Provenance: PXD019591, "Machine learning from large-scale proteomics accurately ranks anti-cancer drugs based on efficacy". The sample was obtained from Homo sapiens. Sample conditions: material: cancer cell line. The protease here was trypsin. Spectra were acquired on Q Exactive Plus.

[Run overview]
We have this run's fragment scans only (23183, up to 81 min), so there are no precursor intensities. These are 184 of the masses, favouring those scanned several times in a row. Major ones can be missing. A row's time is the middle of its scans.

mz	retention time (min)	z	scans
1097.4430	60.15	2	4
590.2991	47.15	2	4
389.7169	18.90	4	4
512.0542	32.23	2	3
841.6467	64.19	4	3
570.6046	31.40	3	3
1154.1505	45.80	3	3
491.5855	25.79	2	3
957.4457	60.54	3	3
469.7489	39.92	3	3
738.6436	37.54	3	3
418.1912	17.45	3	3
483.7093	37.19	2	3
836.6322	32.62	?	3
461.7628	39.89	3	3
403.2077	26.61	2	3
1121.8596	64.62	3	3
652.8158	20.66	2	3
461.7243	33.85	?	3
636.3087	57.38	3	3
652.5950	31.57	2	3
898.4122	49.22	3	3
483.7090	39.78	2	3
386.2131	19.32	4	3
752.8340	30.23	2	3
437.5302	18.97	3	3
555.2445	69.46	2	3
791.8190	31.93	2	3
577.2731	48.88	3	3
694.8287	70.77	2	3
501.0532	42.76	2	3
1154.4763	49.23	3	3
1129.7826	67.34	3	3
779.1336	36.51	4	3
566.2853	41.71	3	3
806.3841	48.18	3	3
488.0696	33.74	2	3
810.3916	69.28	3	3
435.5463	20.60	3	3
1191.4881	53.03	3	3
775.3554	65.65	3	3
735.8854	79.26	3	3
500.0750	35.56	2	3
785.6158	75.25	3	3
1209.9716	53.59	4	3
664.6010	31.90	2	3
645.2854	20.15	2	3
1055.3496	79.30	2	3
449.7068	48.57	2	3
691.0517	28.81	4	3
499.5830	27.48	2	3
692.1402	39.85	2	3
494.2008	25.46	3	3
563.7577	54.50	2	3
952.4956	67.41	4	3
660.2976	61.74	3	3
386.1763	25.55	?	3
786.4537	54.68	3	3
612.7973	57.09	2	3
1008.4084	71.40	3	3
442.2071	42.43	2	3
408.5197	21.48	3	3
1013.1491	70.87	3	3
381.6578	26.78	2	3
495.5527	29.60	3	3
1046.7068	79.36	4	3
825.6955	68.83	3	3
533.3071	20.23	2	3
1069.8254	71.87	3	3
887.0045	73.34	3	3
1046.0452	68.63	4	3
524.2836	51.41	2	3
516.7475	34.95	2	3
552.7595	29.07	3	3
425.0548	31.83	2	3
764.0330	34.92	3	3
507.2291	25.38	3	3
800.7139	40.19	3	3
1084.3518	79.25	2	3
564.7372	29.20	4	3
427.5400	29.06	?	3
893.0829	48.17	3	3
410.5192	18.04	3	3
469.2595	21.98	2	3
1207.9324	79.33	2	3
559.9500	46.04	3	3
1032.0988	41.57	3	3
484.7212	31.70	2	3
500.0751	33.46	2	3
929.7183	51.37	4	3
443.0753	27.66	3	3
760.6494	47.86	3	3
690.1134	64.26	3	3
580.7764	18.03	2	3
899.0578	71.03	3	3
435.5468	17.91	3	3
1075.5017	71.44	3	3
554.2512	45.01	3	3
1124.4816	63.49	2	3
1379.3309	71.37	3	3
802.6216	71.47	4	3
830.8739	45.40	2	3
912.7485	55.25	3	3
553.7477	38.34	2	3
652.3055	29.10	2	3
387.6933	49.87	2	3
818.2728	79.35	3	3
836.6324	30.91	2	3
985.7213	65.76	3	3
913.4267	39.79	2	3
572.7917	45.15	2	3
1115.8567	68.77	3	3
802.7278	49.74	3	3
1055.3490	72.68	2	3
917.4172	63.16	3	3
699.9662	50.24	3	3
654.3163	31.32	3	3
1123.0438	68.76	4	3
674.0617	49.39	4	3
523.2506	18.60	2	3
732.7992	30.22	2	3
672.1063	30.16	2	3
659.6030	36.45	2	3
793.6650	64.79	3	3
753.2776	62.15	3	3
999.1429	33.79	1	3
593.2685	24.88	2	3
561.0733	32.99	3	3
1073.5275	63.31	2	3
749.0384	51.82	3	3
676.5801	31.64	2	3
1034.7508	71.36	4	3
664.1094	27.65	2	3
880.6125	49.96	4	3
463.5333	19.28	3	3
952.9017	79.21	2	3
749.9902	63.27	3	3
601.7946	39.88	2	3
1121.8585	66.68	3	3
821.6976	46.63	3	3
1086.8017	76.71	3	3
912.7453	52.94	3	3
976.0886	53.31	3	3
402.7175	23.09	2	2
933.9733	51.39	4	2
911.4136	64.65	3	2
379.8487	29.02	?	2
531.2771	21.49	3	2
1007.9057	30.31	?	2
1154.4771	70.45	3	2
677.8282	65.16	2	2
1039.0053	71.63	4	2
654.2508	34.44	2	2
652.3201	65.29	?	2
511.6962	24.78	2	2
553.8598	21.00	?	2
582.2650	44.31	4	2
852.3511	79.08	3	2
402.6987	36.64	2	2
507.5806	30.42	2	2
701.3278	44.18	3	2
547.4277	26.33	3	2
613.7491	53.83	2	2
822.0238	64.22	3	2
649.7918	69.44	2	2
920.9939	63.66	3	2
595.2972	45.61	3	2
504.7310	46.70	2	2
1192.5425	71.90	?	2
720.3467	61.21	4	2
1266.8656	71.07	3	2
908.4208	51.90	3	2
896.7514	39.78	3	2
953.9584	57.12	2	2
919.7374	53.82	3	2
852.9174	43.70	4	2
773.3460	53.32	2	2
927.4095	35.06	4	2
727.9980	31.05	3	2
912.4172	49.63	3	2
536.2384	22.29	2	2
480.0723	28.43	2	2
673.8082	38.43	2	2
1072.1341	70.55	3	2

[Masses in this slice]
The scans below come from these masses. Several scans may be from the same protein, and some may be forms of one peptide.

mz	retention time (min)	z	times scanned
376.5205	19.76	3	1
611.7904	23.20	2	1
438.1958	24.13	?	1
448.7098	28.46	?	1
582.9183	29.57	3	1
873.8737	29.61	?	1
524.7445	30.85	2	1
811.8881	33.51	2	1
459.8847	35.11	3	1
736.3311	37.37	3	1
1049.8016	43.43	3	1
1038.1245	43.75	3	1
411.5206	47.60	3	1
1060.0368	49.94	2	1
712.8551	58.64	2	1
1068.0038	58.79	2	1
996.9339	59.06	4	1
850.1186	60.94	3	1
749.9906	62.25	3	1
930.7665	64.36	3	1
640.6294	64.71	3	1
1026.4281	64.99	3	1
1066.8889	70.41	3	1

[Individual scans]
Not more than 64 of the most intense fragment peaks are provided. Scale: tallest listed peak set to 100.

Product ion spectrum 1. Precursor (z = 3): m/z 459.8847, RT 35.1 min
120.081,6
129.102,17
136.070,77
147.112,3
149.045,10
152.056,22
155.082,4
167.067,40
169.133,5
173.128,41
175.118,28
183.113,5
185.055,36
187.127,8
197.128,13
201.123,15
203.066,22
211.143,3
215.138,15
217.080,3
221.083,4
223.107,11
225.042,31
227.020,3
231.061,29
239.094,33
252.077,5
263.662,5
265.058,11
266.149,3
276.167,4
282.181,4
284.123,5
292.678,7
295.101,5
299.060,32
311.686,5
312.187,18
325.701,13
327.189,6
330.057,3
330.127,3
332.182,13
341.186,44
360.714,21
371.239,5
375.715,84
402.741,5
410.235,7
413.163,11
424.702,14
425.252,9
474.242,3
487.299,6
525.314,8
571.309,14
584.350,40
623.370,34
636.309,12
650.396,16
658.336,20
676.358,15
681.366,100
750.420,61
Ranking:
  DDVTVPS[+79.9663]PPSKR: secure, 99%
From: RNA N(6)-adenosine-methyltransferase METTL16 (METTL16, Q86W50)
What each peak is:
120.081,6 (?)
129.102,17 (?)
136.070,77 (?)
147.112,3 (?)
149.045,10 (?)
152.056,22 (?)
155.082,4 (?)
167.067,40 (?)
169.133,5 (?)
173.128,41 (?)
175.118,28 (y1+)
183.113,5 (?)
185.055,36 (?)
187.127,8 (?)
197.128,13 (?)
201.123,15 (?)
203.066,22 (a2+)
211.143,3 (?)
215.138,15 (?)
217.080,3 (?)
221.083,4 (?)
223.107,11 (?)
225.042,31 (?)
227.020,3 (?)
231.061,29 (b2+)
239.094,33 (?)
252.077,5 (?)
263.662,5 (?)
265.058,11 (?)
266.149,3 (?)
276.167,4 (?)
282.181,4 (?)
284.123,5 (?)
292.678,7 (y5++)
295.101,5 (?)
299.060,32 (?)
311.686,5 (?)
312.187,18 (?)
325.701,13 (?)
327.189,6 (y6-H3PO4++)
330.057,3 (?)
330.127,3 (b3+)
332.182,13 (?)
341.186,44 (?)
360.714,21 (?)
371.239,5 (?)
375.715,84 (y7-H3PO4++)
402.741,5 (?)
410.235,7 (?)
413.163,11 (b4-H2O+)
424.702,14 (y7++)
425.252,9 (y8-H3PO4++)
474.242,3 (y8++)
487.299,6 (y4+)
525.314,8 (y10-H3PO4++)
571.309,14 (?)
584.350,40 (y5+)
623.370,34 (?)
636.309,12 (?)
650.396,16 (?)
658.336,20 (?)
676.358,15 (?)
681.366,100 (?)
750.420,61 (y7-H3PO4+)

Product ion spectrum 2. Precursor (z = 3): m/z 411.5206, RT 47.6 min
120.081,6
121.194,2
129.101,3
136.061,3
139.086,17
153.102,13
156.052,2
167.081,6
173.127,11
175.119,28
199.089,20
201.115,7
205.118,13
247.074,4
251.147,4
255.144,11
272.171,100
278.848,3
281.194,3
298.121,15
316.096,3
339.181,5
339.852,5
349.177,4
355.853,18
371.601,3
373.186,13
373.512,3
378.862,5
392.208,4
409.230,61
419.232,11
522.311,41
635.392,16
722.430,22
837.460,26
Ranking:
  S[+79.9663]PMDSLLHPR: secure, 99%
From: DENN domain-containing protein 4B (DENND4B, O75064)
What each peak is:
120.081,6 (?)
121.194,2 (?)
129.101,3 (?)
136.061,3 (?)
139.086,17 (?)
153.102,13 (?)
156.052,2 (?)
167.081,6 (b2-H3PO4+)
173.127,11 (?)
175.119,28 (y1+)
199.089,20 (?)
201.115,7 (?)
205.118,13 (y3++)
247.074,4 (internal MD)
251.147,4 (internal LH)
255.144,11 (y2-NH3+)
272.171,100 (y2+)
278.848,3 (?)
281.194,3 (?)
298.121,15 (b3-H3PO4+)
316.096,3 (?)
339.181,5 (?)
339.852,5 (?)
349.177,4 (?)
355.853,18 (y9+++)
371.601,3 (?)
373.186,13 (?)
373.512,3 (?)
378.862,5 (prec-H3PO4+++)
392.208,4 (y3-NH3+)
409.230,61 (y3+)
419.232,11 (y7++)
522.311,41 (y4+)
635.392,16 (y5+)
722.430,22 (y6+)
837.460,26 (y7+)

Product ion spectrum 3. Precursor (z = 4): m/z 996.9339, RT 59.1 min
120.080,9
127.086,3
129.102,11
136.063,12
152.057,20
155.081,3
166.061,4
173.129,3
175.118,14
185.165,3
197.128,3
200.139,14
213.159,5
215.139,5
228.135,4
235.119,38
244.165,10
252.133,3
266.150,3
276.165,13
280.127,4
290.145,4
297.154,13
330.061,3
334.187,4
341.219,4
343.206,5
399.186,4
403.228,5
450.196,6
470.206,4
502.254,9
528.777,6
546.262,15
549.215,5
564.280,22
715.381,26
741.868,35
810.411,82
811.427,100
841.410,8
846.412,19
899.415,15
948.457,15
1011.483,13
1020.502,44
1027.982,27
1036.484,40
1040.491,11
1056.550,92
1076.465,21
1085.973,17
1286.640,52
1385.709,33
Ranking:
  NIS[+79.9663]AGS[+79.9663]LGS[+79.9663]LLGHHHGQGAESDPHVTEPLMGGVPETR: uncertain, 50%
  NIS[+79.9663]AGS[+79.9663]LGSLLGHHHGQGAES[+79.9663]DPHVTEPLMGGVPETR: outside chance, 10%
  NIS[+79.9663]AGSLGS[+79.9663]LLGHHHGQGAES[+79.9663]DPHVTEPLMGGVPETR: outside chance, 10%
  NISAGS[+79.9663]LGS[+79.9663]LLGHHHGQGAES[+79.9663]DPHVTEPLMGGVPETR: outside chance, 5%
Too few site-determining ions to place the modification firmly.
From: Anion exchange protein 2 (SLC4A2, P04920), if the peptide is right
What each peak is, assuming the first:
120.080,9 (?)
127.086,3 (?)
129.102,11 (?)
136.063,12 (?)
152.057,20 (?)
155.081,3 (?)
166.061,4 (?)
173.129,3 (?)
175.118,14 (y1+)
185.165,3 (?)
197.128,3 (internal VP)
200.139,14 (a2+)
213.159,5 (?)
215.139,5 (?)
228.135,4 (b2+)
235.119,38 (internal PH)
244.165,10 (?)
252.133,3 (?)
266.150,3 (?)
276.165,13 (y2+)
280.127,4 (?)
290.145,4 (?)
297.154,13 (b3-H3PO4+)
330.061,3 (?)
334.187,4 (internal PHV)
341.219,4 (?)
343.206,5 (?)
399.186,4 (?)
403.228,5 (?)
450.196,6 (?)
470.206,4 (?)
502.254,9 (?)
528.777,6 (y10++)
546.262,15 (?)
549.215,5 (?)
564.280,22 (internal PHVTE)
715.381,26 (y7+)
741.868,35 (?)
810.411,82 (y15++)
811.427,100 (?)
841.410,8 (?)
846.412,19 (y8+)
899.415,15 (?)
948.457,15 (?)
1011.483,13 (y19++)
1020.502,44 (?)
1027.982,27 (?)
1036.484,40 (?)
1040.491,11 (?)
1056.550,92 (y10+)
1076.465,21 (?)
1085.973,17 (?)
1286.640,52 (y12+)
1385.709,33 (y13+)

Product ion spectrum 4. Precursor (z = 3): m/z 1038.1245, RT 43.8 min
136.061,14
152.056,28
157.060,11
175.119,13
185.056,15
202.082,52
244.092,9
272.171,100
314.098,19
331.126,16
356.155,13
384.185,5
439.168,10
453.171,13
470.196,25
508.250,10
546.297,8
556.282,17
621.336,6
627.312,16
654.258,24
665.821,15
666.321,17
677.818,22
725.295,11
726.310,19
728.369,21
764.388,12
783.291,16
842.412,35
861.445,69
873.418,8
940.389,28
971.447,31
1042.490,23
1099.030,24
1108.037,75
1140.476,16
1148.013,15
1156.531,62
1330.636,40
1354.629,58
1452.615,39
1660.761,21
Ranking:
  SNEPSGNNPPTHLSLDPTNAENTASQS[+79.9663]PR: secure, 98%
From: Death domain-associated protein 6 (DAXX, Q9UER7)
What each peak is:
136.061,14 (?)
152.056,28 (?)
157.060,11 (?)
175.119,13 (y1+)
185.056,15 (b2-NH3+)
202.082,52 (b2+)
244.092,9 (internal NE)
272.171,100 (y2+)
314.098,19 (b3-NH3+)
331.126,16 (b3+)
356.155,13 (internal PSGN)
384.185,5 (internal PTNA)
439.168,10 (y3+)
453.171,13 (?)
470.196,25 (internal PSGNN)
508.250,10 (?)
546.297,8 (?)
556.282,17 (y5-H3PO4+)
621.336,6 (?)
627.312,16 (y6-H3PO4+)
654.258,24 (y5+)
665.821,15 (?)
666.321,17 (?)
677.818,22 (y13-H3PO4++)
725.295,11 (y6+)
726.310,19 (?)
728.369,21 (y7-H3PO4+)
764.388,12 (?)
783.291,16 (b8-NH3+)
842.412,35 (y8-H3PO4+)
861.445,69 (?)
873.418,8 (?)
940.389,28 (y8+)
971.447,31 (y9-H3PO4+)
1042.490,23 (y10-H3PO4+)
1099.030,24 (?)
1108.037,75 (y21-H3PO4++)
1140.476,16 (y10+)
1148.013,15 (y21-H2O++)
1156.531,62 (y11-H3PO4+)
1330.636,40 (?)
1354.629,58 (y13-H3PO4+)
1452.615,39 (y13+)
1660.761,21 (b16+)

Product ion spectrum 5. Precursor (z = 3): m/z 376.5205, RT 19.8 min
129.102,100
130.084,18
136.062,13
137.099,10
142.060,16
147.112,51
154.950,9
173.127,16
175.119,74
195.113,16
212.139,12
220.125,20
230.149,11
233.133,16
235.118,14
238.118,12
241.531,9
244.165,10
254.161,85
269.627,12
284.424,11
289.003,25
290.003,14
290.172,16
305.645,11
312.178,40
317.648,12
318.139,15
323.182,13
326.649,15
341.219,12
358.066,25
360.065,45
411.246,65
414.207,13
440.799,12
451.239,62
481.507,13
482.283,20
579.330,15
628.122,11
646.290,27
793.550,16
Ranking:
  RPS[+79.9663]QPAVHR: secure, 99%
From: Elongator complex protein 6 (ELP6, Q0PNE2)
What each peak is:
129.102,100 (?)
130.084,18 (?)
136.062,13 (?)
137.099,10 (?)
142.060,16 (?)
147.112,51 (?)
154.950,9 (?)
173.127,16 (?)
175.119,74 (y1+)
195.113,16 (?)
212.139,12 (?)
220.125,20 (?)
230.149,11 (?)
233.133,16 (y4-NH3++)
235.118,14 (?)
238.118,12 (?)
241.531,9 (?)
244.165,10 (?)
254.161,85 (b2+)
269.627,12 (?)
284.424,11 (?)
289.003,25 (?)
290.003,14 (?)
290.172,16 (y5++)
305.645,11 (?)
312.178,40 (y2+)
317.648,12 (?)
318.139,15 (?)
323.182,13 (b3-H3PO4+)
326.649,15 (?)
341.219,12 (?)
358.066,25 (?)
360.065,45 (?)
411.246,65 (y3+)
414.207,13 (?)
440.799,12 (?)
451.239,62 (b4-H3PO4+)
481.507,13 (?)
482.283,20 (y4+)
579.330,15 (y5+)
628.122,11 (?)
646.290,27 (?)
793.550,16 (?)

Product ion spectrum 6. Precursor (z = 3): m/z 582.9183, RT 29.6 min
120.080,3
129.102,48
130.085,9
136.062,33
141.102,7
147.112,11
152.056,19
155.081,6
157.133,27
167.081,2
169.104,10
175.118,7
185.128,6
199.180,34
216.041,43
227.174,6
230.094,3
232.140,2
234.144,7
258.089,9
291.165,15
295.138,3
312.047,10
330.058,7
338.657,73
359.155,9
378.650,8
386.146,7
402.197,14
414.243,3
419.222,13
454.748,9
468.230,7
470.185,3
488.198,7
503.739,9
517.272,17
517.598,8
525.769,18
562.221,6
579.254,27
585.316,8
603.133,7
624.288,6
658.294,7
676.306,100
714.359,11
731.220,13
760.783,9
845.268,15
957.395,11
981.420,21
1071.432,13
Ranking:
  LIKDDEY[+79.9663]NPC[+57.0215]QGSK: secure, 99%
From: Tyrosine-protein kinase Fgr (FGR, P09769)
What each peak is:
120.080,3 (?)
129.102,48 (y1-H2O+)
130.085,9 (y1-NH3+)
136.062,33 (?)
141.102,7 (?)
147.112,11 (y1+)
152.056,19 (?)
155.081,6 (?)
157.133,27 (?)
167.081,2 (?)
169.104,10 (?)
175.118,7 (?)
185.128,6 (?)
199.180,34 (a2+)
216.041,43 (imm(Y(ph)))
227.174,6 (b2+)
230.094,3 (internal PC[+57.0215]-CO)
232.140,2 (?)
234.144,7 (y2+)
258.089,9 (internal PC[+57.0215])
291.165,15 (y3+)
295.138,3 (?)
312.047,10 (?)
330.058,7 (?)
338.657,73 (y6++)
359.155,9 (internal KDD)
378.650,8 (?)
386.146,7 (internal PC[+57.0215]Q)
402.197,14 (y4-NH3+)
414.243,3 (?)
419.222,13 (y4+)
454.748,9 (?)
468.230,7 (?)
470.185,3 (?)
488.198,7 (internal KDDE)
503.739,9 (?)
517.272,17 (?)
517.598,8 (?)
525.769,18 (?)
562.221,6 (y5-NH3+)
579.254,27 (y5+)
585.316,8 (b5+)
603.133,7 (internal DDEY[+79.9663])
624.288,6 (?)
658.294,7 (y6-H2O+)
676.306,100 (y6+)
714.359,11 (b6+)
731.220,13 (?)
760.783,9 (y12++)
845.268,15 (?)
957.395,11 (b7+)
981.420,21 (?)
1071.432,13 (b8+)

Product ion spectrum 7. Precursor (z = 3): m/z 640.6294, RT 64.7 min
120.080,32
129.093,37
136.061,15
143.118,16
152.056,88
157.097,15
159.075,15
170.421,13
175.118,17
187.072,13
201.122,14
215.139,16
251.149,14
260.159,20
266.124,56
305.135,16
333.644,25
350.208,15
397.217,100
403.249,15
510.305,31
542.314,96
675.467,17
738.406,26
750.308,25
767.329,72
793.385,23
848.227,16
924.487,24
Ranking:
  VQDTS[+79.9663]NTGLGEDIIHQL: uncertain, 45%
  VQDTSNT[+79.9663]GLGEDIIHQL: outside chance, 20%
  VQDT[+79.9663]SNTGLGEDIIHQL: outside chance, 20%
Too few site-determining ions to place the modification firmly.
From: WD repeat-containing protein 75 (WDR75, Q8IWA0)
What each peak is, assuming the first:
120.080,32 (?)
129.093,37 (?)
136.061,15 (?)
143.118,16 (?)
152.056,88 (?)
157.097,15 (?)
159.075,15 (?)
170.421,13 (?)
175.118,17 (?)
187.072,13 (?)
201.122,14 (?)
215.139,16 (?)
251.149,14 (?)
260.159,20 (y2+)
266.124,56 (?)
305.135,16 (?)
333.644,25 (?)
350.208,15 (?)
397.217,100 (y3+)
403.249,15 (?)
510.305,31 (y4+)
542.314,96 (?)
675.467,17 (?)
738.406,26 (y6+)
750.308,25 (?)
767.329,72 (?)
793.385,23 (?)
848.227,16 (?)
924.487,24 (y8+)

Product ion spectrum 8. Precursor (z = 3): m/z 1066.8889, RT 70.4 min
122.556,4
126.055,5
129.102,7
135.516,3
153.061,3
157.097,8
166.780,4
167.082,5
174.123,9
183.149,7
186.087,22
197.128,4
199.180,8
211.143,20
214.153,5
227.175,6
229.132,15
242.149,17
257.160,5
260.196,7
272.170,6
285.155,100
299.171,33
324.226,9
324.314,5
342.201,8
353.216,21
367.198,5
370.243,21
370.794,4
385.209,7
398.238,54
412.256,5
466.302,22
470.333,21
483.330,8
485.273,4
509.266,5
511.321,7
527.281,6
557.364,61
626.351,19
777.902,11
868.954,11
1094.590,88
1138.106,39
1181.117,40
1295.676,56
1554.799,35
Ranking:
  VGQLIDLSSPLIQLS[+79.9663]PEADKENVDSPLLK: probable, 90%
From: G2 and S phase-expressed protein 1 (GTSE1, Q9NYZ3)
What each peak is:
122.556,4 (?)
126.055,5 (?)
129.102,7 (a2+)
135.516,3 (?)
153.061,3 (?)
157.097,8 (b2+)
166.780,4 (?)
167.082,5 (?)
174.123,9 (?)
183.149,7 (internal PL-CO)
186.087,22 (internal GQ)
197.128,4 (?)
199.180,8 (internal LI-CO)
211.143,20 (internal PL)
214.153,5 (internal QL-CO)
227.175,6 (internal LI)
229.132,15 (?)
242.149,17 (internal QL)
257.160,5 (a3+)
260.196,7 (y2+)
272.170,6 (?)
285.155,100 (b3+)
299.171,33 (internal GQL)
324.226,9 (internal PLI)
324.314,5 (?)
342.201,8 (internal LID)
353.216,21 (?)
367.198,5 (?)
370.243,21 (a4+)
370.794,4 (?)
385.209,7 (internal LSSP)
398.238,54 (b4+)
412.256,5 (internal GQLI)
466.302,22 (?)
470.333,21 (y4+)
483.330,8 (a5+)
485.273,4 (?)
509.266,5 (?)
511.321,7 (b5+)
527.281,6 (?)
557.364,61 (y5+)
626.351,19 (b6+)
777.902,11 (y14++)
868.954,11 (y16-H3PO4++)
1094.590,88 (y20-H3PO4++)
1138.106,39 (y21-H3PO4++)
1181.117,40 (?)
1295.676,56 (y24-H3PO4++)
1554.799,35 (y14+)

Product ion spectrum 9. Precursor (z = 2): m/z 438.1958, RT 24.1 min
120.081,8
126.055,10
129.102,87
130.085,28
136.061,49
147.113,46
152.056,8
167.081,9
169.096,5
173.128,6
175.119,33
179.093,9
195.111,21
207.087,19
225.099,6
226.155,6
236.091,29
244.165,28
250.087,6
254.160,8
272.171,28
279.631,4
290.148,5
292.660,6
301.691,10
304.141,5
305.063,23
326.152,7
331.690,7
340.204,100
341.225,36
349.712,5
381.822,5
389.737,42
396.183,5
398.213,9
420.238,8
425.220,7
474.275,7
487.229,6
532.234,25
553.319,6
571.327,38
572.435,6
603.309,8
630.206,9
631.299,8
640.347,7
Ranking:
  HS[+79.9663]PPMVK: secure, 99%
From: Phosphoribosyl pyrophosphate synthase-associated protein 1 (PRPSAP1, Q14558)
What each peak is:
120.081,8 (?)
126.055,10 (?)
129.102,87 (y1-H2O+)
130.085,28 (y1-NH3+)
136.061,49 (?)
147.113,46 (y1+)
152.056,8 (?)
167.081,9 (?)
169.096,5 (?)
173.128,6 (?)
175.119,33 (?)
179.093,9 (?)
195.111,21 (?)
207.087,19 (b2-H3PO4+)
225.099,6 (?)
226.155,6 (?)
236.091,29 (?)
244.165,28 (?)
250.087,6 (b4++)
254.160,8 (?)
272.171,28 (?)
279.631,4 (?)
290.148,5 (?)
292.660,6 (?)
301.691,10 (?)
304.141,5 (b3-H3PO4+)
305.063,23 (b2+)
326.152,7 (internal PPM)
331.690,7 (?)
340.204,100 (?)
341.225,36 (?)
349.712,5 (?)
381.822,5 (?)
389.737,42 (?)
396.183,5 (?)
398.213,9 (?)
420.238,8 (?)
425.220,7 (internal PPMV)
474.275,7 (y4+)
487.229,6 (?)
532.234,25 (b5-H3PO4+)
553.319,6 (?)
571.327,38 (y5+)
572.435,6 (?)
603.309,8 (?)
630.206,9 (b5+)
631.299,8 (b6-H3PO4+)
640.347,7 (y6-H3PO4+)

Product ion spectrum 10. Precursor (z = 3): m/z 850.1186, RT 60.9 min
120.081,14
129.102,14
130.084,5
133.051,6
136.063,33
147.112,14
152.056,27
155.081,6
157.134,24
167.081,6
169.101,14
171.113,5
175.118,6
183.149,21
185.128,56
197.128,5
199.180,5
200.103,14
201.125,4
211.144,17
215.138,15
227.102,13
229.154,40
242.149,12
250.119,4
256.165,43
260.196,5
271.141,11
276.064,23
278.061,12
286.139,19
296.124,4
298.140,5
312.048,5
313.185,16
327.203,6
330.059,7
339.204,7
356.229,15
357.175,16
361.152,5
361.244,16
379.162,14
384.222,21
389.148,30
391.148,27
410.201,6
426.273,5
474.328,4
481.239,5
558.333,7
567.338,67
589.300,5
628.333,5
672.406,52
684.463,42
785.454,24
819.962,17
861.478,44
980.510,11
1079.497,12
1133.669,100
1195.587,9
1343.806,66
Ranking:
  IAAAGLDVTS[+79.9663]PEPLPTNHPLLTLK: secure, 98%
From: Glyoxylate reductase/hydroxypyruvate reductase (GRHPR, Q9UBQ7)
What each peak is:
120.081,14 (?)
129.102,14 (y1-H2O+)
130.084,5 (y1-NH3+)
133.051,6 (?)
136.063,33 (?)
147.112,14 (y1+)
152.056,27 (?)
155.081,6 (?)
157.134,24 (a2+)
167.081,6 (?)
169.101,14 (?)
171.113,5 (internal GL)
175.118,6 (?)
183.149,21 (internal PL-CO)
185.128,56 (b2+)
197.128,5 (internal LT-H2O)
199.180,5 (?)
200.103,14 (internal AAG)
201.125,4 (internal VT)
211.144,17 (internal PL)
215.138,15 (internal LT)
227.102,13 (internal PE)
229.154,40 (y4-NH3++)
242.149,12 (internal AGL)
250.119,4 (?)
256.165,43 (b3+)
260.196,5 (y2+)
271.141,11 (internal AAAG)
276.064,23 (?)
278.061,12 (?)
286.139,19 (internal GLD)
296.124,4 (?)
298.140,5 (?)
312.048,5 (?)
313.185,16 (internal AAGL)
327.203,6 (b4+)
330.059,7 (?)
339.204,7 (?)
356.229,15 (a5+)
357.175,16 (internal AGLD)
361.152,5 (?)
361.244,16 (y3+)
379.162,14 (?)
384.222,21 (b5+)
389.148,30 (?)
391.148,27 (?)
410.201,6 (?)
426.273,5 (?)
474.328,4 (y4+)
481.239,5 (?)
558.333,7 (y10-H2O++)
567.338,67 (y10++)
589.300,5 (?)
628.333,5 (?)
672.406,52 (y12++)
684.463,42 (y6+)
785.454,24 (y14++)
819.962,17 (y15-H3PO4++)
861.478,44 (?)
980.510,11 (?)
1079.497,12 (?)
1133.669,100 (y10+)
1195.587,9 (?)
1343.806,66 (y12+)

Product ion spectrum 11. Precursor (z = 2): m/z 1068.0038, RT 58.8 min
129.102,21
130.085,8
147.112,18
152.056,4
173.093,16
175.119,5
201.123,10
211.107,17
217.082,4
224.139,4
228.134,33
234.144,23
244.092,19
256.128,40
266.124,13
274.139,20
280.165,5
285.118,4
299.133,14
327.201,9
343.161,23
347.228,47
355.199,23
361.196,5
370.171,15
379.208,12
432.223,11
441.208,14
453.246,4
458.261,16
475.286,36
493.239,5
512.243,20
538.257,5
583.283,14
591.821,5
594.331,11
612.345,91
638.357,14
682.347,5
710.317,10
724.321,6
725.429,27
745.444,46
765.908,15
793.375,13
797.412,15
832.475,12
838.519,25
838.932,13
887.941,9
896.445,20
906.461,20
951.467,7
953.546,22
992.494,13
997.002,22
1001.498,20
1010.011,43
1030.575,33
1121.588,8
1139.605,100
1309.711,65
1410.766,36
Ranking:
  VQDTS[+79.9663]NTGLGEDIIHQLSK: favoured, 75%
  VQDT[+79.9663]SNTGLGEDIIHQLSK: outside chance, 20%
  VQDTSNT[+79.9663]GLGEDIIHQLSK: outside chance, 5%
Too few site-determining ions to place the modification firmly.
From: WD repeat-containing protein 75 (WDR75, Q8IWA0)
What each peak is, assuming the first:
129.102,21 (y1-H2O+)
130.085,8 (y1-NH3+)
147.112,18 (y1+)
152.056,4 (?)
173.093,16 (?)
175.119,5 (?)
201.123,10 (internal LS)
211.107,17 (b2-NH3+)
217.082,4 (internal DT)
224.139,4 (?)
228.134,33 (b2+)
234.144,23 (y2+)
244.092,19 (internal QD)
256.128,40 (?)
266.124,13 (internal HQ)
274.139,20 (?)
280.165,5 (?)
285.118,4 (?)
299.133,14 (?)
327.201,9 (?)
343.161,23 (b3+)
347.228,47 (y3+)
355.199,23 (?)
361.196,5 (?)
370.171,15 (?)
379.208,12 (internal IHQ)
432.223,11 (?)
441.208,14 (?)
453.246,4 (?)
458.261,16 (y4-NH3+)
475.286,36 (y4+)
493.239,5 (?)
512.243,20 (?)
538.257,5 (?)
583.283,14 (?)
591.821,5 (?)
594.331,11 (y5-H2O+)
612.345,91 (y5+)
638.357,14 (?)
682.347,5 (?)
710.317,10 (?)
724.321,6 (?)
725.429,27 (y6+)
745.444,46 (?)
765.908,15 (?)
793.375,13 (?)
797.412,15 (y15-H3PO4++)
832.475,12 (?)
838.519,25 (y7+)
838.932,13 (?)
887.941,9 (?)
896.445,20 (?)
906.461,20 (?)
951.467,7 (?)
953.546,22 (y8+)
992.494,13 (?)
997.002,22 (?)
1001.498,20 (?)
1010.011,43 (?)
1030.575,33 (?)
1121.588,8 (y10-H2O+)
1139.605,100 (y10+)
1309.711,65 (y12+)
1410.766,36 (y13+)

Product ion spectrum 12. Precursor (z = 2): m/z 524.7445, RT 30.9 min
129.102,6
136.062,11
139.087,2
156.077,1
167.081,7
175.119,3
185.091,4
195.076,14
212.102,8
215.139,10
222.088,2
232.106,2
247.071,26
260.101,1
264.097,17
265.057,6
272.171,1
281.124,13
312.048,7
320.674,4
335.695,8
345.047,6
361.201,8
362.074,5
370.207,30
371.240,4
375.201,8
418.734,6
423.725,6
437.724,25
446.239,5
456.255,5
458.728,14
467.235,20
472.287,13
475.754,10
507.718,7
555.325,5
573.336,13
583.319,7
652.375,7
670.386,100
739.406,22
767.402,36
Ranking:
  NPS[+79.9663]PTTRPV: secure, 99%
From: Cip1-interacting zinc finger protein (CIZ1, Q9ULV3)
What each peak is:
129.102,6 (?)
136.062,11 (?)
139.087,2 (?)
156.077,1 (?)
167.081,7 (?)
175.119,3 (?)
185.091,4 (?)
195.076,14 (b2-NH3+)
212.102,8 (b2+)
215.139,10 (y2+)
222.088,2 (?)
232.106,2 (?)
247.071,26 (?)
260.101,1 (?)
264.097,17 (?)
265.057,6 (internal PS[+79.9663])
272.171,1 (?)
281.124,13 (b3-H3PO4+)
312.048,7 (?)
320.674,4 (?)
335.695,8 (y6++)
345.047,6 (?)
361.201,8 (?)
362.074,5 (b3-NH3+)
370.207,30 (y7-H3PO4++)
371.240,4 (y3+)
375.201,8 (?)
418.734,6 (y8-H3PO4++)
423.725,6 (?)
437.724,25 (?)
446.239,5 (?)
456.255,5 (internal PTTR)
458.728,14 (?)
467.235,20 (?)
472.287,13 (y4+)
475.754,10 (prec-H3PO4++)
507.718,7 (?)
555.325,5 (y5-H2O+)
573.336,13 (y5+)
583.319,7 (?)
652.375,7 (y6-H2O+)
670.386,100 (y6+)
739.406,22 (y7-H3PO4+)
767.402,36 (?)

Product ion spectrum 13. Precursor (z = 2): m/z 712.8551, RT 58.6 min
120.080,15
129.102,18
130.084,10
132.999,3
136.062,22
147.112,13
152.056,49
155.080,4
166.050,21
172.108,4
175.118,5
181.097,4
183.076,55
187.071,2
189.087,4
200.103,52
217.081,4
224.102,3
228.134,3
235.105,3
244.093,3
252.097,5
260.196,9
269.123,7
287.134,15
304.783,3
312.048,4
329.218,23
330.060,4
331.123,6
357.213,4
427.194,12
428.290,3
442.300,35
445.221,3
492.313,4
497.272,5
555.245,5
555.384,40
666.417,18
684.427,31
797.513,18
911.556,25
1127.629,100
Ranking:
  AQSENLELLS[+79.9663]LK: secure, 99%
From: Hyccin (HYCC1, Q9BYI3)
What each peak is:
120.080,15 (?)
129.102,18 (y1-H2O+)
130.084,10 (y1-NH3+)
132.999,3 (?)
136.062,22 (?)
147.112,13 (y1+)
152.056,49 (?)
155.080,4 (?)
166.050,21 (?)
172.108,4 (a2+)
175.118,5 (?)
181.097,4 (?)
183.076,55 (b2-NH3+)
187.071,2 (?)
189.087,4 (internal SE-CO)
200.103,52 (b2+)
217.081,4 (internal SE)
224.102,3 (?)
228.134,3 (internal NL)
235.105,3 (?)
244.093,3 (internal EN)
252.097,5 (?)
260.196,9 (y2+)
269.123,7 (b3-H2O+)
287.134,15 (b3+)
304.783,3 (?)
312.048,4 (?)
329.218,23 (y3-H3PO4+)
330.060,4 (?)
331.123,6 (internal SEN)
357.213,4 (?)
427.194,12 (y3+)
428.290,3 (?)
442.300,35 (y4-H3PO4+)
445.221,3 (?)
492.313,4 (?)
497.272,5 (?)
555.245,5 (?)
555.384,40 (y5-H3PO4+)
666.417,18 (?)
684.427,31 (y6-H3PO4+)
797.513,18 (y7-H3PO4+)
911.556,25 (y8-H3PO4+)
1127.629,100 (y10-H3PO4+)

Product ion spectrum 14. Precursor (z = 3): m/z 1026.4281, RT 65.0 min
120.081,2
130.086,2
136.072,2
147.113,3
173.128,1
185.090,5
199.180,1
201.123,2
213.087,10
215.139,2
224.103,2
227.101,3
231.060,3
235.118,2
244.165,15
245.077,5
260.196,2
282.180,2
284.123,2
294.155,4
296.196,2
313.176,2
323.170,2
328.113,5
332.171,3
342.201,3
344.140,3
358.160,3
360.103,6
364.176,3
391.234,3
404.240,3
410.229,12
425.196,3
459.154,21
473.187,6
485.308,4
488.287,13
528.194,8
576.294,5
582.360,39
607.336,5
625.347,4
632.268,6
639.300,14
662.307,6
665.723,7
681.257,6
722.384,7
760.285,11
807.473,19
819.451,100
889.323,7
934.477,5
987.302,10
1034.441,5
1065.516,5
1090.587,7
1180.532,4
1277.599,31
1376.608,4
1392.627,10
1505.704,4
Ranking:
  VGHMS[+79.9663]S[+79.9663]VELDDELLDPDMDPPHPFPK: secure, 99%
From: H(+)/Cl(-) exchange transporter 7 (CLCN7, P51798)
What each peak is:
120.081,2 (imm(F))
130.086,2 (y1-NH3+)
136.072,2 (?)
147.113,3 (y1+)
173.128,1 (?)
185.090,5 (internal DP-CO)
199.180,1 (?)
201.123,2 (?)
213.087,10 (internal DP)
215.139,2 (?)
224.103,2 (?)
227.101,3 (?)
231.060,3 (internal DD)
235.118,2 (internal PH)
244.165,15 (y2+)
245.077,5 (internal DE)
260.196,2 (?)
282.180,2 (?)
284.123,2 (?)
294.155,4 (b3+)
296.196,2 (?)
313.176,2 (y5++)
323.170,2 (?)
328.113,5 (internal DPD)
332.171,3 (internal PPH)
342.201,3 (internal VEL)
344.140,3 (?)
358.160,3 (internal ELD)
360.103,6 (internal DDE)
364.176,3 (?)
391.234,3 (y3+)
404.240,3 (?)
410.229,12 (y7++)
425.196,3 (b4+)
459.154,21 (internal DPDM)
473.187,6 (internal ELDD)
485.308,4 (?)
488.287,13 (y4+)
528.194,8 (?)
576.294,5 (internal PPHPF)
582.360,39 (?)
607.336,5 (?)
625.347,4 (y5+)
632.268,6 (?)
639.300,14 (y11++)
662.307,6 (?)
665.723,7 (b11++)
681.257,6 (b12-H3PO4++)
722.384,7 (?)
760.285,11 (b7-H3PO4+)
807.473,19 (?)
819.451,100 (y7+)
889.323,7 (b8-H3PO4+)
934.477,5 (y8+)
987.302,10 (b8+)
1034.441,5 (?)
1065.516,5 (y9+)
1090.587,7 (?)
1180.532,4 (?)
1277.599,31 (y11+)
1376.608,4 (?)
1392.627,10 (y12+)
1505.704,4 (y13+)

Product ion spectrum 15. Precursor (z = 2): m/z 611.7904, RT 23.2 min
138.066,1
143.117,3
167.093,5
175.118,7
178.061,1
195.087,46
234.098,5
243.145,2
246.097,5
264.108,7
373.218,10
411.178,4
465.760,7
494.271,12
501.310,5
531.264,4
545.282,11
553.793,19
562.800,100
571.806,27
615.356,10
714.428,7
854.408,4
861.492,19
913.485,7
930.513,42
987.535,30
Ranking:
  HGS[+79.9663]FVNKPTR: secure, 99%
From: SHC-transforming protein 1 (SHC1, P29353)
What each peak is:
138.066,1 (?)
143.117,3 (?)
167.093,5 (a2+)
175.118,7 (y1+)
178.061,1 (?)
195.087,46 (b2+)
234.098,5 (?)
243.145,2 (internal NK)
246.097,5 (?)
264.108,7 (b3-H3PO4+)
373.218,10 (y3+)
411.178,4 (b4-H3PO4+)
465.760,7 (y8-H3PO4++)
494.271,12 (y9-H3PO4++)
501.310,5 (y4+)
531.264,4 (?)
545.282,11 (?)
553.793,19 (?)
562.800,100 (prec-H3PO4++)
571.806,27 (?)
615.356,10 (y5+)
714.428,7 (y6+)
854.408,4 (?)
861.492,19 (y7+)
913.485,7 (?)
930.513,42 (y8-H3PO4+)
987.535,30 (y9-H3PO4+)

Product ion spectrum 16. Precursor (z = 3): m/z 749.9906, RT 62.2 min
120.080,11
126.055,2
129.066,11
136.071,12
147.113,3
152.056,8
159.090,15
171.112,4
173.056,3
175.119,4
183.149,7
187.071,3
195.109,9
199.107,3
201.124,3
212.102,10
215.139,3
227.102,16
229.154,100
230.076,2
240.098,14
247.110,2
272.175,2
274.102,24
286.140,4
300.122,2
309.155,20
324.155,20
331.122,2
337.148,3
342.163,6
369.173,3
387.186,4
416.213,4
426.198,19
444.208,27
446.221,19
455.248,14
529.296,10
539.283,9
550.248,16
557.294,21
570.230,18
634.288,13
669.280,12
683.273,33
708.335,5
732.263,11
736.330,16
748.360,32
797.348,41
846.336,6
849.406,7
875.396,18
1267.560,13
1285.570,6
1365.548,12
Ranking:
  ADTKAQTDIDS[+79.9663]PQNLVT[+79.9663]DR: favoured, 75%
  ADTKAQT[+79.9663]DIDSPQNLVT[+79.9663]DR: outside chance, 10%
  ADTKAQT[+79.9663]DIDS[+79.9663]PQNLVTDR: outside chance, 5%
Too few site-determining ions to place the modification firmly.
From: Tenascin-N (TNN, Q9UQP3)
What each peak is, assuming the first:
120.080,11 (?)
126.055,2 (?)
129.066,11 (?)
136.071,12 (?)
147.113,3 (?)
152.056,8 (?)
159.090,15 (?)
171.112,4 (?)
173.056,3 (?)
175.119,4 (y1+)
183.149,7 (?)
187.071,3 (b2+)
195.109,9 (?)
199.107,3 (?)
201.124,3 (?)
212.102,10 (?)
215.139,3 (?)
227.102,16 (?)
229.154,100 (?)
230.076,2 (?)
240.098,14 (?)
247.110,2 (?)
272.175,2 (?)
274.102,24 (?)
286.140,4 (?)
300.122,2 (?)
309.155,20 (?)
324.155,20 (?)
331.122,2 (?)
337.148,3 (?)
342.163,6 (y5++)
369.173,3 (?)
387.186,4 (?)
416.213,4 (b4+)
426.198,19 (?)
444.208,27 (?)
446.221,19 (?)
455.248,14 (?)
529.296,10 (?)
539.283,9 (?)
550.248,16 (?)
557.294,21 (?)
570.230,18 (y4+)
634.288,13 (?)
669.280,12 (?)
683.273,33 (?)
708.335,5 (?)
732.263,11 (?)
736.330,16 (?)
748.360,32 (?)
797.348,41 (y6+)
846.336,6 (?)
849.406,7 (?)
875.396,18 (?)
1267.560,13 (?)
1285.570,6 (?)
1365.548,12 (?)

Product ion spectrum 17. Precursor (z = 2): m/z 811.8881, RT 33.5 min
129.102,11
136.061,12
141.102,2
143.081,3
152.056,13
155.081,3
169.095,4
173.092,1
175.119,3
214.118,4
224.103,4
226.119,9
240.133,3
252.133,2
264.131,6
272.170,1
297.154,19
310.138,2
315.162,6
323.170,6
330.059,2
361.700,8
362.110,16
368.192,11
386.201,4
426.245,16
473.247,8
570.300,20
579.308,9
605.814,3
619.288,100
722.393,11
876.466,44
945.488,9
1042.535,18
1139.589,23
Ranking:
  AAATAPPS[+79.9663]PGPAQPGPR: secure, 99%
From: Sterile alpha motif domain-containing protein 1 (SAMD1, Q6SPF0)
What each peak is:
129.102,11 (?)
136.061,12 (?)
141.102,2 (internal AP-CO)
143.081,3 (b2+)
152.056,13 (?)
155.081,3 (internal PG)
169.095,4 (internal AP)
173.092,1 (internal AT)
175.119,3 (y1+)
214.118,4 (b3+)
224.103,4 (?)
226.119,9 (internal QP)
240.133,3 (?)
252.133,2 (internal PGP)
264.131,6 (?)
272.170,1 (y2+)
297.154,19 (b4-H2O+)
310.138,2 (?)
315.162,6 (b4+)
323.170,6 (internal PGPA)
330.059,2 (?)
361.700,8 (?)
362.110,16 (internal PPS[+79.9663])
368.192,11 (b5-H2O+)
386.201,4 (b5+)
426.245,16 (y4+)
473.247,8 (y10-H3PO4++)
570.300,20 (y12-H3PO4++)
579.308,9 (?)
605.814,3 (y13-H3PO4++)
619.288,100 (y12++)
722.393,11 (y7+)
876.466,44 (y9+)
945.488,9 (y10-H3PO4+)
1042.535,18 (y11-H3PO4+)
1139.589,23 (y12-H3PO4+)

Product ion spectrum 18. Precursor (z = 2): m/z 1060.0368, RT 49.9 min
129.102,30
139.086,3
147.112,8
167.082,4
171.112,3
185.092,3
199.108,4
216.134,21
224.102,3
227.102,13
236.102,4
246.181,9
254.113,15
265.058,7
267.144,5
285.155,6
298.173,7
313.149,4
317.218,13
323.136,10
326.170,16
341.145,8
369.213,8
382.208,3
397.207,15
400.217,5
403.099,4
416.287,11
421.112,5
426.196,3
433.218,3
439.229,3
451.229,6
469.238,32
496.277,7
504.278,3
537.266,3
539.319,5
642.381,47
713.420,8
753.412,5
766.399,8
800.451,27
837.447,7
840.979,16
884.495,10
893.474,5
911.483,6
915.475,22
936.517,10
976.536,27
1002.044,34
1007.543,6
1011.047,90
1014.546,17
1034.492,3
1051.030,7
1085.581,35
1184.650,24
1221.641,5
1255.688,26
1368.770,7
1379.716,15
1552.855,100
Ranking:
  S[+79.9663]PSSKPSLAVAVDSAPEVAVK: secure, 98%
From: Pre-mRNA-processing factor 17 (CDC40, O60508)
What each peak is:
129.102,30 (y1-H2O+)
139.086,3 (?)
147.112,8 (y1+)
167.082,4 (b2-H3PO4+)
171.112,3 (internal AV)
185.092,3 (internal PS)
199.108,4 (internal PE-CO)
216.134,21 (internal SK)
224.102,3 (?)
227.102,13 (internal PE)
236.102,4 (?)
246.181,9 (y2+)
254.113,15 (b3-H3PO4+)
265.058,7 (b2+)
267.144,5 (?)
285.155,6 (?)
298.173,7 (internal PSL)
313.149,4 (?)
317.218,13 (y3+)
323.136,10 (?)
326.170,16 (internal PEV)
341.145,8 (b4-H3PO4+)
369.213,8 (internal PSLA)
382.208,3 (?)
397.207,15 (internal APEV)
400.217,5 (internal PSSK)
403.099,4 (?)
416.287,11 (y4+)
421.112,5 (b4-H2O+)
426.196,3 (?)
433.218,3 (?)
439.229,3 (?)
451.229,6 (?)
469.238,32 (b5-H3PO4+)
496.277,7 (internal PEVAV)
504.278,3 (b11-H3PO4++)
537.266,3 (?)
539.319,5 (internal PSLAVA)
642.381,47 (y6+)
713.420,8 (y7+)
753.412,5 (?)
766.399,8 (?)
800.451,27 (y8+)
837.447,7 (b9-H3PO4+)
840.979,16 (y17++)
884.495,10 (y18++)
893.474,5 (?)
911.483,6 (?)
915.475,22 (y9+)
936.517,10 (b10-H3PO4+)
976.536,27 (y20++)
1002.044,34 (?)
1007.543,6 (b11-H3PO4+)
1011.047,90 (prec-H3PO4++)
1014.546,17 (y10+)
1034.492,3 (b10+)
1051.030,7 (prec-H2O++)
1085.581,35 (y11+)
1184.650,24 (y12+)
1221.641,5 (b13-H3PO4+)
1255.688,26 (y13+)
1368.770,7 (y14+)
1379.716,15 (b15-H3PO4+)
1552.855,100 (y16+)

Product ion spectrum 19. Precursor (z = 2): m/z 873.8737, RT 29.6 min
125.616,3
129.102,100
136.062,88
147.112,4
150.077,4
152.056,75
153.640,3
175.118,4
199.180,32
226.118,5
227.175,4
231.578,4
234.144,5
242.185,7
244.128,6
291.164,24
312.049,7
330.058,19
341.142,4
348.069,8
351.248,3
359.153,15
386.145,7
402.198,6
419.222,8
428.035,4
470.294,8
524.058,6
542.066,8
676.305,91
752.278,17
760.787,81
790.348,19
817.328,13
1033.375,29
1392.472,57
Same neutral mass as scan 6, at another charge and at about the same time. Shared peaks include scan 6's b2+, y1+, y2+, y3+, y4+, y6+ and y12++.
Ranking:
  LIKDDEY[+79.9663]NPC[+57.0215]QGSK: secure, 99%
From: Tyrosine-protein kinase Fgr (FGR, P09769)
What each peak is:
125.616,3 (?)
129.102,100 (y1-H2O+)
136.062,88 (?)
147.112,4 (y1+)
150.077,4 (?)
152.056,75 (?)
153.640,3 (?)
175.118,4 (?)
199.180,32 (a2+)
226.118,5 (?)
227.175,4 (b2+)
231.578,4 (?)
234.144,5 (y2+)
242.185,7 (internal IK)
244.128,6 (internal KD)
291.164,24 (y3+)
312.049,7 (?)
330.058,19 (?)
341.142,4 (?)
348.069,8 (?)
351.248,3 (?)
359.153,15 (internal KDD)
386.145,7 (internal PC[+57.0215]Q)
402.198,6 (y4-NH3+)
419.222,8 (y4+)
428.035,4 (?)
470.294,8 (b4+)
524.058,6 (?)
542.066,8 (?)
676.305,91 (y6+)
752.278,17 (y12-NH3++)
760.787,81 (y12++)
790.348,19 (y7+)
817.328,13 (y13++)
1033.375,29 (y8+)
1392.472,57 (y11+)

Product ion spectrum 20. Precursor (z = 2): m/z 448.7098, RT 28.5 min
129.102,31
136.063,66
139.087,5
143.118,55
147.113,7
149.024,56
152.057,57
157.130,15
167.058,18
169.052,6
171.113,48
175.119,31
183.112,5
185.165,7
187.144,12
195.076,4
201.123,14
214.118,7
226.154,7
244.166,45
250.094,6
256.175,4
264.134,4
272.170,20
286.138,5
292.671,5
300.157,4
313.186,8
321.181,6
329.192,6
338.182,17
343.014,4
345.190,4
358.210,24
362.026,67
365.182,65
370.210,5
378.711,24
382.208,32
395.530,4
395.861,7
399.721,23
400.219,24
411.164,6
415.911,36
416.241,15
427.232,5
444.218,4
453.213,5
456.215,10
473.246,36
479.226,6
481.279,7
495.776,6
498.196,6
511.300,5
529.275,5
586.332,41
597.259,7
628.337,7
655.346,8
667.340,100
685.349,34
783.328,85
Ranking:
  IGEVSS[+79.9663]PK: secure, 98%
From: Replication factor C subunit 1 (RFC1, P35251)
What each peak is:
129.102,31 (y1-H2O+)
136.063,66 (?)
139.087,5 (?)
143.118,55 (a2+)
147.113,7 (y1+)
149.024,56 (?)
152.057,57 (?)
157.130,15 (?)
167.058,18 (?)
169.052,6 (?)
171.113,48 (b2+)
175.119,31 (?)
183.112,5 (?)
185.165,7 (?)
187.144,12 (?)
195.076,4 (?)
201.123,14 (?)
214.118,7 (?)
226.154,7 (y2-H2O+)
244.166,45 (y2+)
250.094,6 (?)
256.175,4 (?)
264.134,4 (?)
272.170,20 (?)
286.138,5 (internal GEV)
292.671,5 (?)
300.157,4 (b3+)
313.186,8 (y3-H3PO4+)
321.181,6 (?)
329.192,6 (?)
338.182,17 (?)
343.014,4 (?)
345.190,4 (?)
358.210,24 (?)
362.026,67 (?)
365.182,65 (?)
370.210,5 (?)
378.711,24 (?)
382.208,32 (?)
395.530,4 (?)
395.861,7 (?)
399.721,23 (prec-H3PO4++)
400.219,24 (y4-H3PO4+)
411.164,6 (y3+)
415.911,36 (?)
416.241,15 (?)
427.232,5 (?)
444.218,4 (?)
453.213,5 (?)
456.215,10 (?)
473.246,36 (?)
479.226,6 (?)
481.279,7 (?)
495.776,6 (?)
498.196,6 (y4+)
511.300,5 (?)
529.275,5 (?)
586.332,41 (?)
597.259,7 (y5+)
628.337,7 (?)
655.346,8 (?)
667.340,100 (?)
685.349,34 (y7-H3PO4+)
783.328,85 (y7+)

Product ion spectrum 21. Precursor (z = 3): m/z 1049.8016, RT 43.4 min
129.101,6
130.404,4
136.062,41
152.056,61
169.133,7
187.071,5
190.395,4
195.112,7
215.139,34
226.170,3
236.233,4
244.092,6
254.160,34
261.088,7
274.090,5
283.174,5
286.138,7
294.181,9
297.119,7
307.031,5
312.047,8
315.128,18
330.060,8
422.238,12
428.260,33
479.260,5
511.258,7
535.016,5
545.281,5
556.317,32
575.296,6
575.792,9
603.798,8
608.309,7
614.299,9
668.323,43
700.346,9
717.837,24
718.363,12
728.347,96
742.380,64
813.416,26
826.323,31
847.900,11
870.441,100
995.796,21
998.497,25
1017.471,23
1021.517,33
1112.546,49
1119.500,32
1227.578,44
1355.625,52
Ranking:
  RPQYS[+79.9663]NPPVQGEVMEGADNQGAGEQGRPV: secure, 99%
From: Y-box-binding protein 1 (YBX1, P67809)
What each peak is:
129.101,6 (?)
130.404,4 (?)
136.062,41 (?)
152.056,61 (?)
169.133,7 (?)
187.071,5 (internal GE)
190.395,4 (?)
195.112,7 (internal PP)
215.139,34 (y2+)
226.170,3 (?)
236.233,4 (?)
244.092,6 (internal GAD)
254.160,34 (b2+)
261.088,7 (internal ME)
274.090,5 (?)
283.174,5 (?)
286.138,7 (internal GEV)
294.181,9 (internal PPV)
297.119,7 (internal QGE-H2O)
307.031,5 (?)
312.047,8 (?)
315.128,18 (internal QGE)
330.060,8 (?)
422.238,12 (internal PPVQ)
428.260,33 (y4+)
479.260,5 (internal PPVQG)
511.258,7 (b9-H3PO4++)
535.016,5 (?)
545.281,5 (b4+)
556.317,32 (y5+)
575.296,6 (b10-H3PO4++)
575.792,9 (?)
603.798,8 (b11-H3PO4++)
608.309,7 (?)
614.299,9 (?)
668.323,43 (?)
700.346,9 (?)
717.837,24 (?)
718.363,12 (?)
728.347,96 (b6-H3PO4+)
742.380,64 (y7+)
813.416,26 (y8+)
826.323,31 (b6+)
847.900,11 (b15-H3PO4++)
870.441,100 (y9+)
995.796,21 (?)
998.497,25 (y10+)
1017.471,23 (?)
1021.517,33 (b9-H3PO4+)
1112.546,49 (y11+)
1119.500,32 (b9+)
1227.578,44 (y12+)
1355.625,52 (y14+)

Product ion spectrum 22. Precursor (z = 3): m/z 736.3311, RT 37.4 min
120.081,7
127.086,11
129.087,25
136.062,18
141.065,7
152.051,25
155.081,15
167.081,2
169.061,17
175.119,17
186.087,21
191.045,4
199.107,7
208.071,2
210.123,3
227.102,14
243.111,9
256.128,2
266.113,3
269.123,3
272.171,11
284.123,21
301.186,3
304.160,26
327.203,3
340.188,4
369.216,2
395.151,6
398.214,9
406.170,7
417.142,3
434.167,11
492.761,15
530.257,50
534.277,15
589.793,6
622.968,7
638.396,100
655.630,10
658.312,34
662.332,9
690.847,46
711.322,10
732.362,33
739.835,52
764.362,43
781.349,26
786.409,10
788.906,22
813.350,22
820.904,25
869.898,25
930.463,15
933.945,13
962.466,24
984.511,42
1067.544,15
Ranking:
  GQGPELM[+15.9949]GGAQT[+79.9663]PTKQPEER: secure, 99%
From: Apolipoprotein B receptor (APOBR, Q0VD83)
What each peak is:
120.081,7 (?)
127.086,11 (internal GP-CO)
129.087,25 (?)
136.062,18 (?)
141.065,7 (?)
152.051,25 (?)
155.081,15 (internal GP)
167.081,2 (?)
169.061,17 (b2-NH3+)
175.119,17 (y1+)
186.087,21 (b2+)
191.045,4 (?)
199.107,7 (internal PT)
208.071,2 (?)
210.123,3 (?)
227.102,14 (internal PE)
243.111,9 (b3+)
256.128,2 (?)
266.113,3 (internal GPE-H2O)
269.123,3 (?)
272.171,11 (?)
284.123,21 (internal GPE)
301.186,3 (?)
304.160,26 (y2+)
327.203,3 (internal PTK)
340.188,4 (internal PEL)
369.216,2 (?)
395.151,6 (?)
398.214,9 (?)
406.170,7 (?)
417.142,3 (?)
434.167,11 (?)
492.761,15 (y8++)
530.257,50 (y4+)
534.277,15 (y9-H3PO4++)
589.793,6 (?)
622.968,7 (?)
638.396,100 (?)
655.630,10 (y17+++)
658.312,34 (y5+)
662.332,9 (y12-H3PO4++)
690.847,46 (y13-H3PO4++)
711.322,10 (y12++)
732.362,33 (?)
739.835,52 (y13++)
764.362,43 (y14-H3PO4++)
781.349,26 (y14-CH4SO++)
786.409,10 (y6+)
788.906,22 (?)
813.350,22 (y14++)
820.904,25 (y15-H3PO4++)
869.898,25 (y15++)
930.463,15 (?)
933.945,13 (y17-H3PO4++)
962.466,24 (y18-H3PO4++)
984.511,42 (y8+)
1067.544,15 (y9-H3PO4+)

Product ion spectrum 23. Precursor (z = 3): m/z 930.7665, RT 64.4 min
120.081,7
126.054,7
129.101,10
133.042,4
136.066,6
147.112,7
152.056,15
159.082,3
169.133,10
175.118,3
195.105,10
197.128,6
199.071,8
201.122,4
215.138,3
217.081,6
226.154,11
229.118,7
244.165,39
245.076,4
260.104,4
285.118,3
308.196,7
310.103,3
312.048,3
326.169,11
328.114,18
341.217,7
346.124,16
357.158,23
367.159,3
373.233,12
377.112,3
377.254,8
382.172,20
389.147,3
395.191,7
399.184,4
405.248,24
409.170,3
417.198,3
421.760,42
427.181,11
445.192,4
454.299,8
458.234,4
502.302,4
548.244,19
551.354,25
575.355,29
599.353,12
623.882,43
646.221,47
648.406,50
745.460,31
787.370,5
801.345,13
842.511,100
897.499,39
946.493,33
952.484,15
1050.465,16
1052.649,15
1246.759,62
Ranking:
  ESEVC[+57.0215]PVPTNS[+79.9663]PS[+79.9663]PPPLPPPPPLPK: uncertain, 60%
  ESEVC[+57.0215]PVPT[+79.9663]NS[+79.9663]PSPPPLPPPPPLPK: outside chance, 25%
  ESEVC[+57.0215]PVPT[+79.9663]NSPS[+79.9663]PPPLPPPPPLPK: outside chance, 15%
Too few site-determining ions to place the modification firmly.
From: Zinc finger and BTB domain-containing protein 21 (ZBTB21, Q9ULJ3)
What each peak is, assuming the first:
120.081,7 (?)
126.054,7 (?)
129.101,10 (y1-H2O+)
133.042,4 (imm(C(cam)))
136.066,6 (?)
147.112,7 (y1+)
152.056,15 (?)
159.082,3 (?)
169.133,10 (internal PV-CO)
175.118,3 (?)
195.105,10 (?)
197.128,6 (internal PV)
199.071,8 (b2-H2O+)
201.122,4 (internal EV-CO)
215.138,3 (?)
217.081,6 (b2+)
226.154,11 (y2-H2O+)
229.118,7 (internal EV)
244.165,39 (y2+)
245.076,4 (?)
260.104,4 (internal VC[+57.0215])
285.118,3 (?)
308.196,7 (internal PPL)
310.103,3 (?)
312.048,3 (?)
326.169,11 (?)
328.114,18 (b3-H2O+)
341.217,7 (?)
346.124,16 (b3+)
357.158,23 (internal VC[+57.0215]P)
367.159,3 (?)
373.233,12 (y7++)
377.112,3 (?)
377.254,8 (?)
382.172,20 (?)
389.147,3 (internal EVC[+57.0215])
395.191,7 (?)
399.184,4 (?)
405.248,24 (internal PPPL)
409.170,3 (?)
417.198,3 (a4+)
421.760,42 (y8++)
427.181,11 (b4-H2O+)
445.192,4 (b4+)
454.299,8 (y4+)
458.234,4 (?)
502.302,4 (internal PPPLP)
548.244,19 (?)
551.354,25 (y5+)
575.355,29 (y11++)
599.353,12 (internal PPPLPP)
623.882,43 (y12++)
646.221,47 (?)
648.406,50 (y6+)
745.460,31 (y7+)
787.370,5 (?)
801.345,13 (b7+)
842.511,100 (y8+)
897.499,39 (?)
946.493,33 (y18-H3PO4++)
952.484,15 (?)
1050.465,16 (?)
1052.649,15 (y10+)
1246.759,62 (y12+)

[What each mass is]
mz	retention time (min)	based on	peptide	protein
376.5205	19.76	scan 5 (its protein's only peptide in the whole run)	RPS[+79.9663]QPAVHR	ELP6 (rests on one peptide)
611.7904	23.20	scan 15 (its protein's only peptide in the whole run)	HGS[+79.9663]FVNKPTR	SHC1 (rests on one peptide)
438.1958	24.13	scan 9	HS[+79.9663]PPMVK	PRPSAP1
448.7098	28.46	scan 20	IGEVSS[+79.9663]PK	RFC1
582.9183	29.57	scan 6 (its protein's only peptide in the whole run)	LIKDDEY[+79.9663]NPC[+57.0215]QGSK	FGR (rests on one peptide)
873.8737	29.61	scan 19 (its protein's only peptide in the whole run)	LIKDDEY[+79.9663]NPC[+57.0215]QGSK	FGR (rests on one peptide)
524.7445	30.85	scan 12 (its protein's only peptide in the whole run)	NPS[+79.9663]PTTRPV	CIZ1 (rests on one peptide)
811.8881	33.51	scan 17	AAATAPPS[+79.9663]PGPAQPGPR	SAMD1
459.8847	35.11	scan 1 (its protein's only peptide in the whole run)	DDVTVPS[+79.9663]PPSKR	METTL16 (rests on one peptide)
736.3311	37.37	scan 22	GQGPELM[+15.9949]GGAQT[+79.9663]PTKQPEER	APOBR
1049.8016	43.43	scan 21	RPQYS[+79.9663]NPPVQGEVMEGADNQGAGEQGRPV	YBX1
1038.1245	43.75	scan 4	SNEPSGNNPPTHLSLDPTNAENTASQS[+79.9663]PR	DAXX
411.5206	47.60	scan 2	S[+79.9663]PMDSLLHPR	DENND4B
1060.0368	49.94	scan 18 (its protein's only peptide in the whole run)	S[+79.9663]PSSKPSLAVAVDSAPEVAVK	CDC40 (rests on one peptide)
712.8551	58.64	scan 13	AQSENLELLS[+79.9663]LK	HYCC1
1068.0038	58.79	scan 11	VQDTS[+79.9663]NTGLGEDIIHQLSK (site uncertain)	WDR75
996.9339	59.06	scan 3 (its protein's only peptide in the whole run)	NIS[+79.9663]AGS[+79.9663]LGS[+79.9663]LLGHHHGQGAESDPHVTEPLMGGVPETR (uncertain)	SLC4A2, if the peptide is right (rests on one peptide)
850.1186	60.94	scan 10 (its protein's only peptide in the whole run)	IAAAGLDVTS[+79.9663]PEPLPTNHPLLTLK	GRHPR (rests on one peptide)
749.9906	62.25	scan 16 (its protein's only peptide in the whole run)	ADTKAQTDIDS[+79.9663]PQNLVT[+79.9663]DR (site uncertain)	TNN (rests on one peptide)
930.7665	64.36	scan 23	ESEVC[+57.0215]PVPTNS[+79.9663]PS[+79.9663]PPPLPPPPPLPK (site uncertain)	ZBTB21
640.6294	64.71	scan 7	VQDTS[+79.9663]NTGLGEDIIHQL (site uncertain)	WDR75
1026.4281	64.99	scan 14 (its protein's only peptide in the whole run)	VGHMS[+79.9663]S[+79.9663]VELDDELLDPDMDPPHPFPK	CLCN7 (rests on one peptide)
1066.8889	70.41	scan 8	VGQLIDLSSPLIQLS[+79.9663]PEADKENVDSPLLK	GTSE1

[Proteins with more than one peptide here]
- Scans 7 and 11: 2 peptides of WD repeat-containing protein 75 (WDR75, Q8IWA0). These scans cover residues 792-810 of its 830 residues.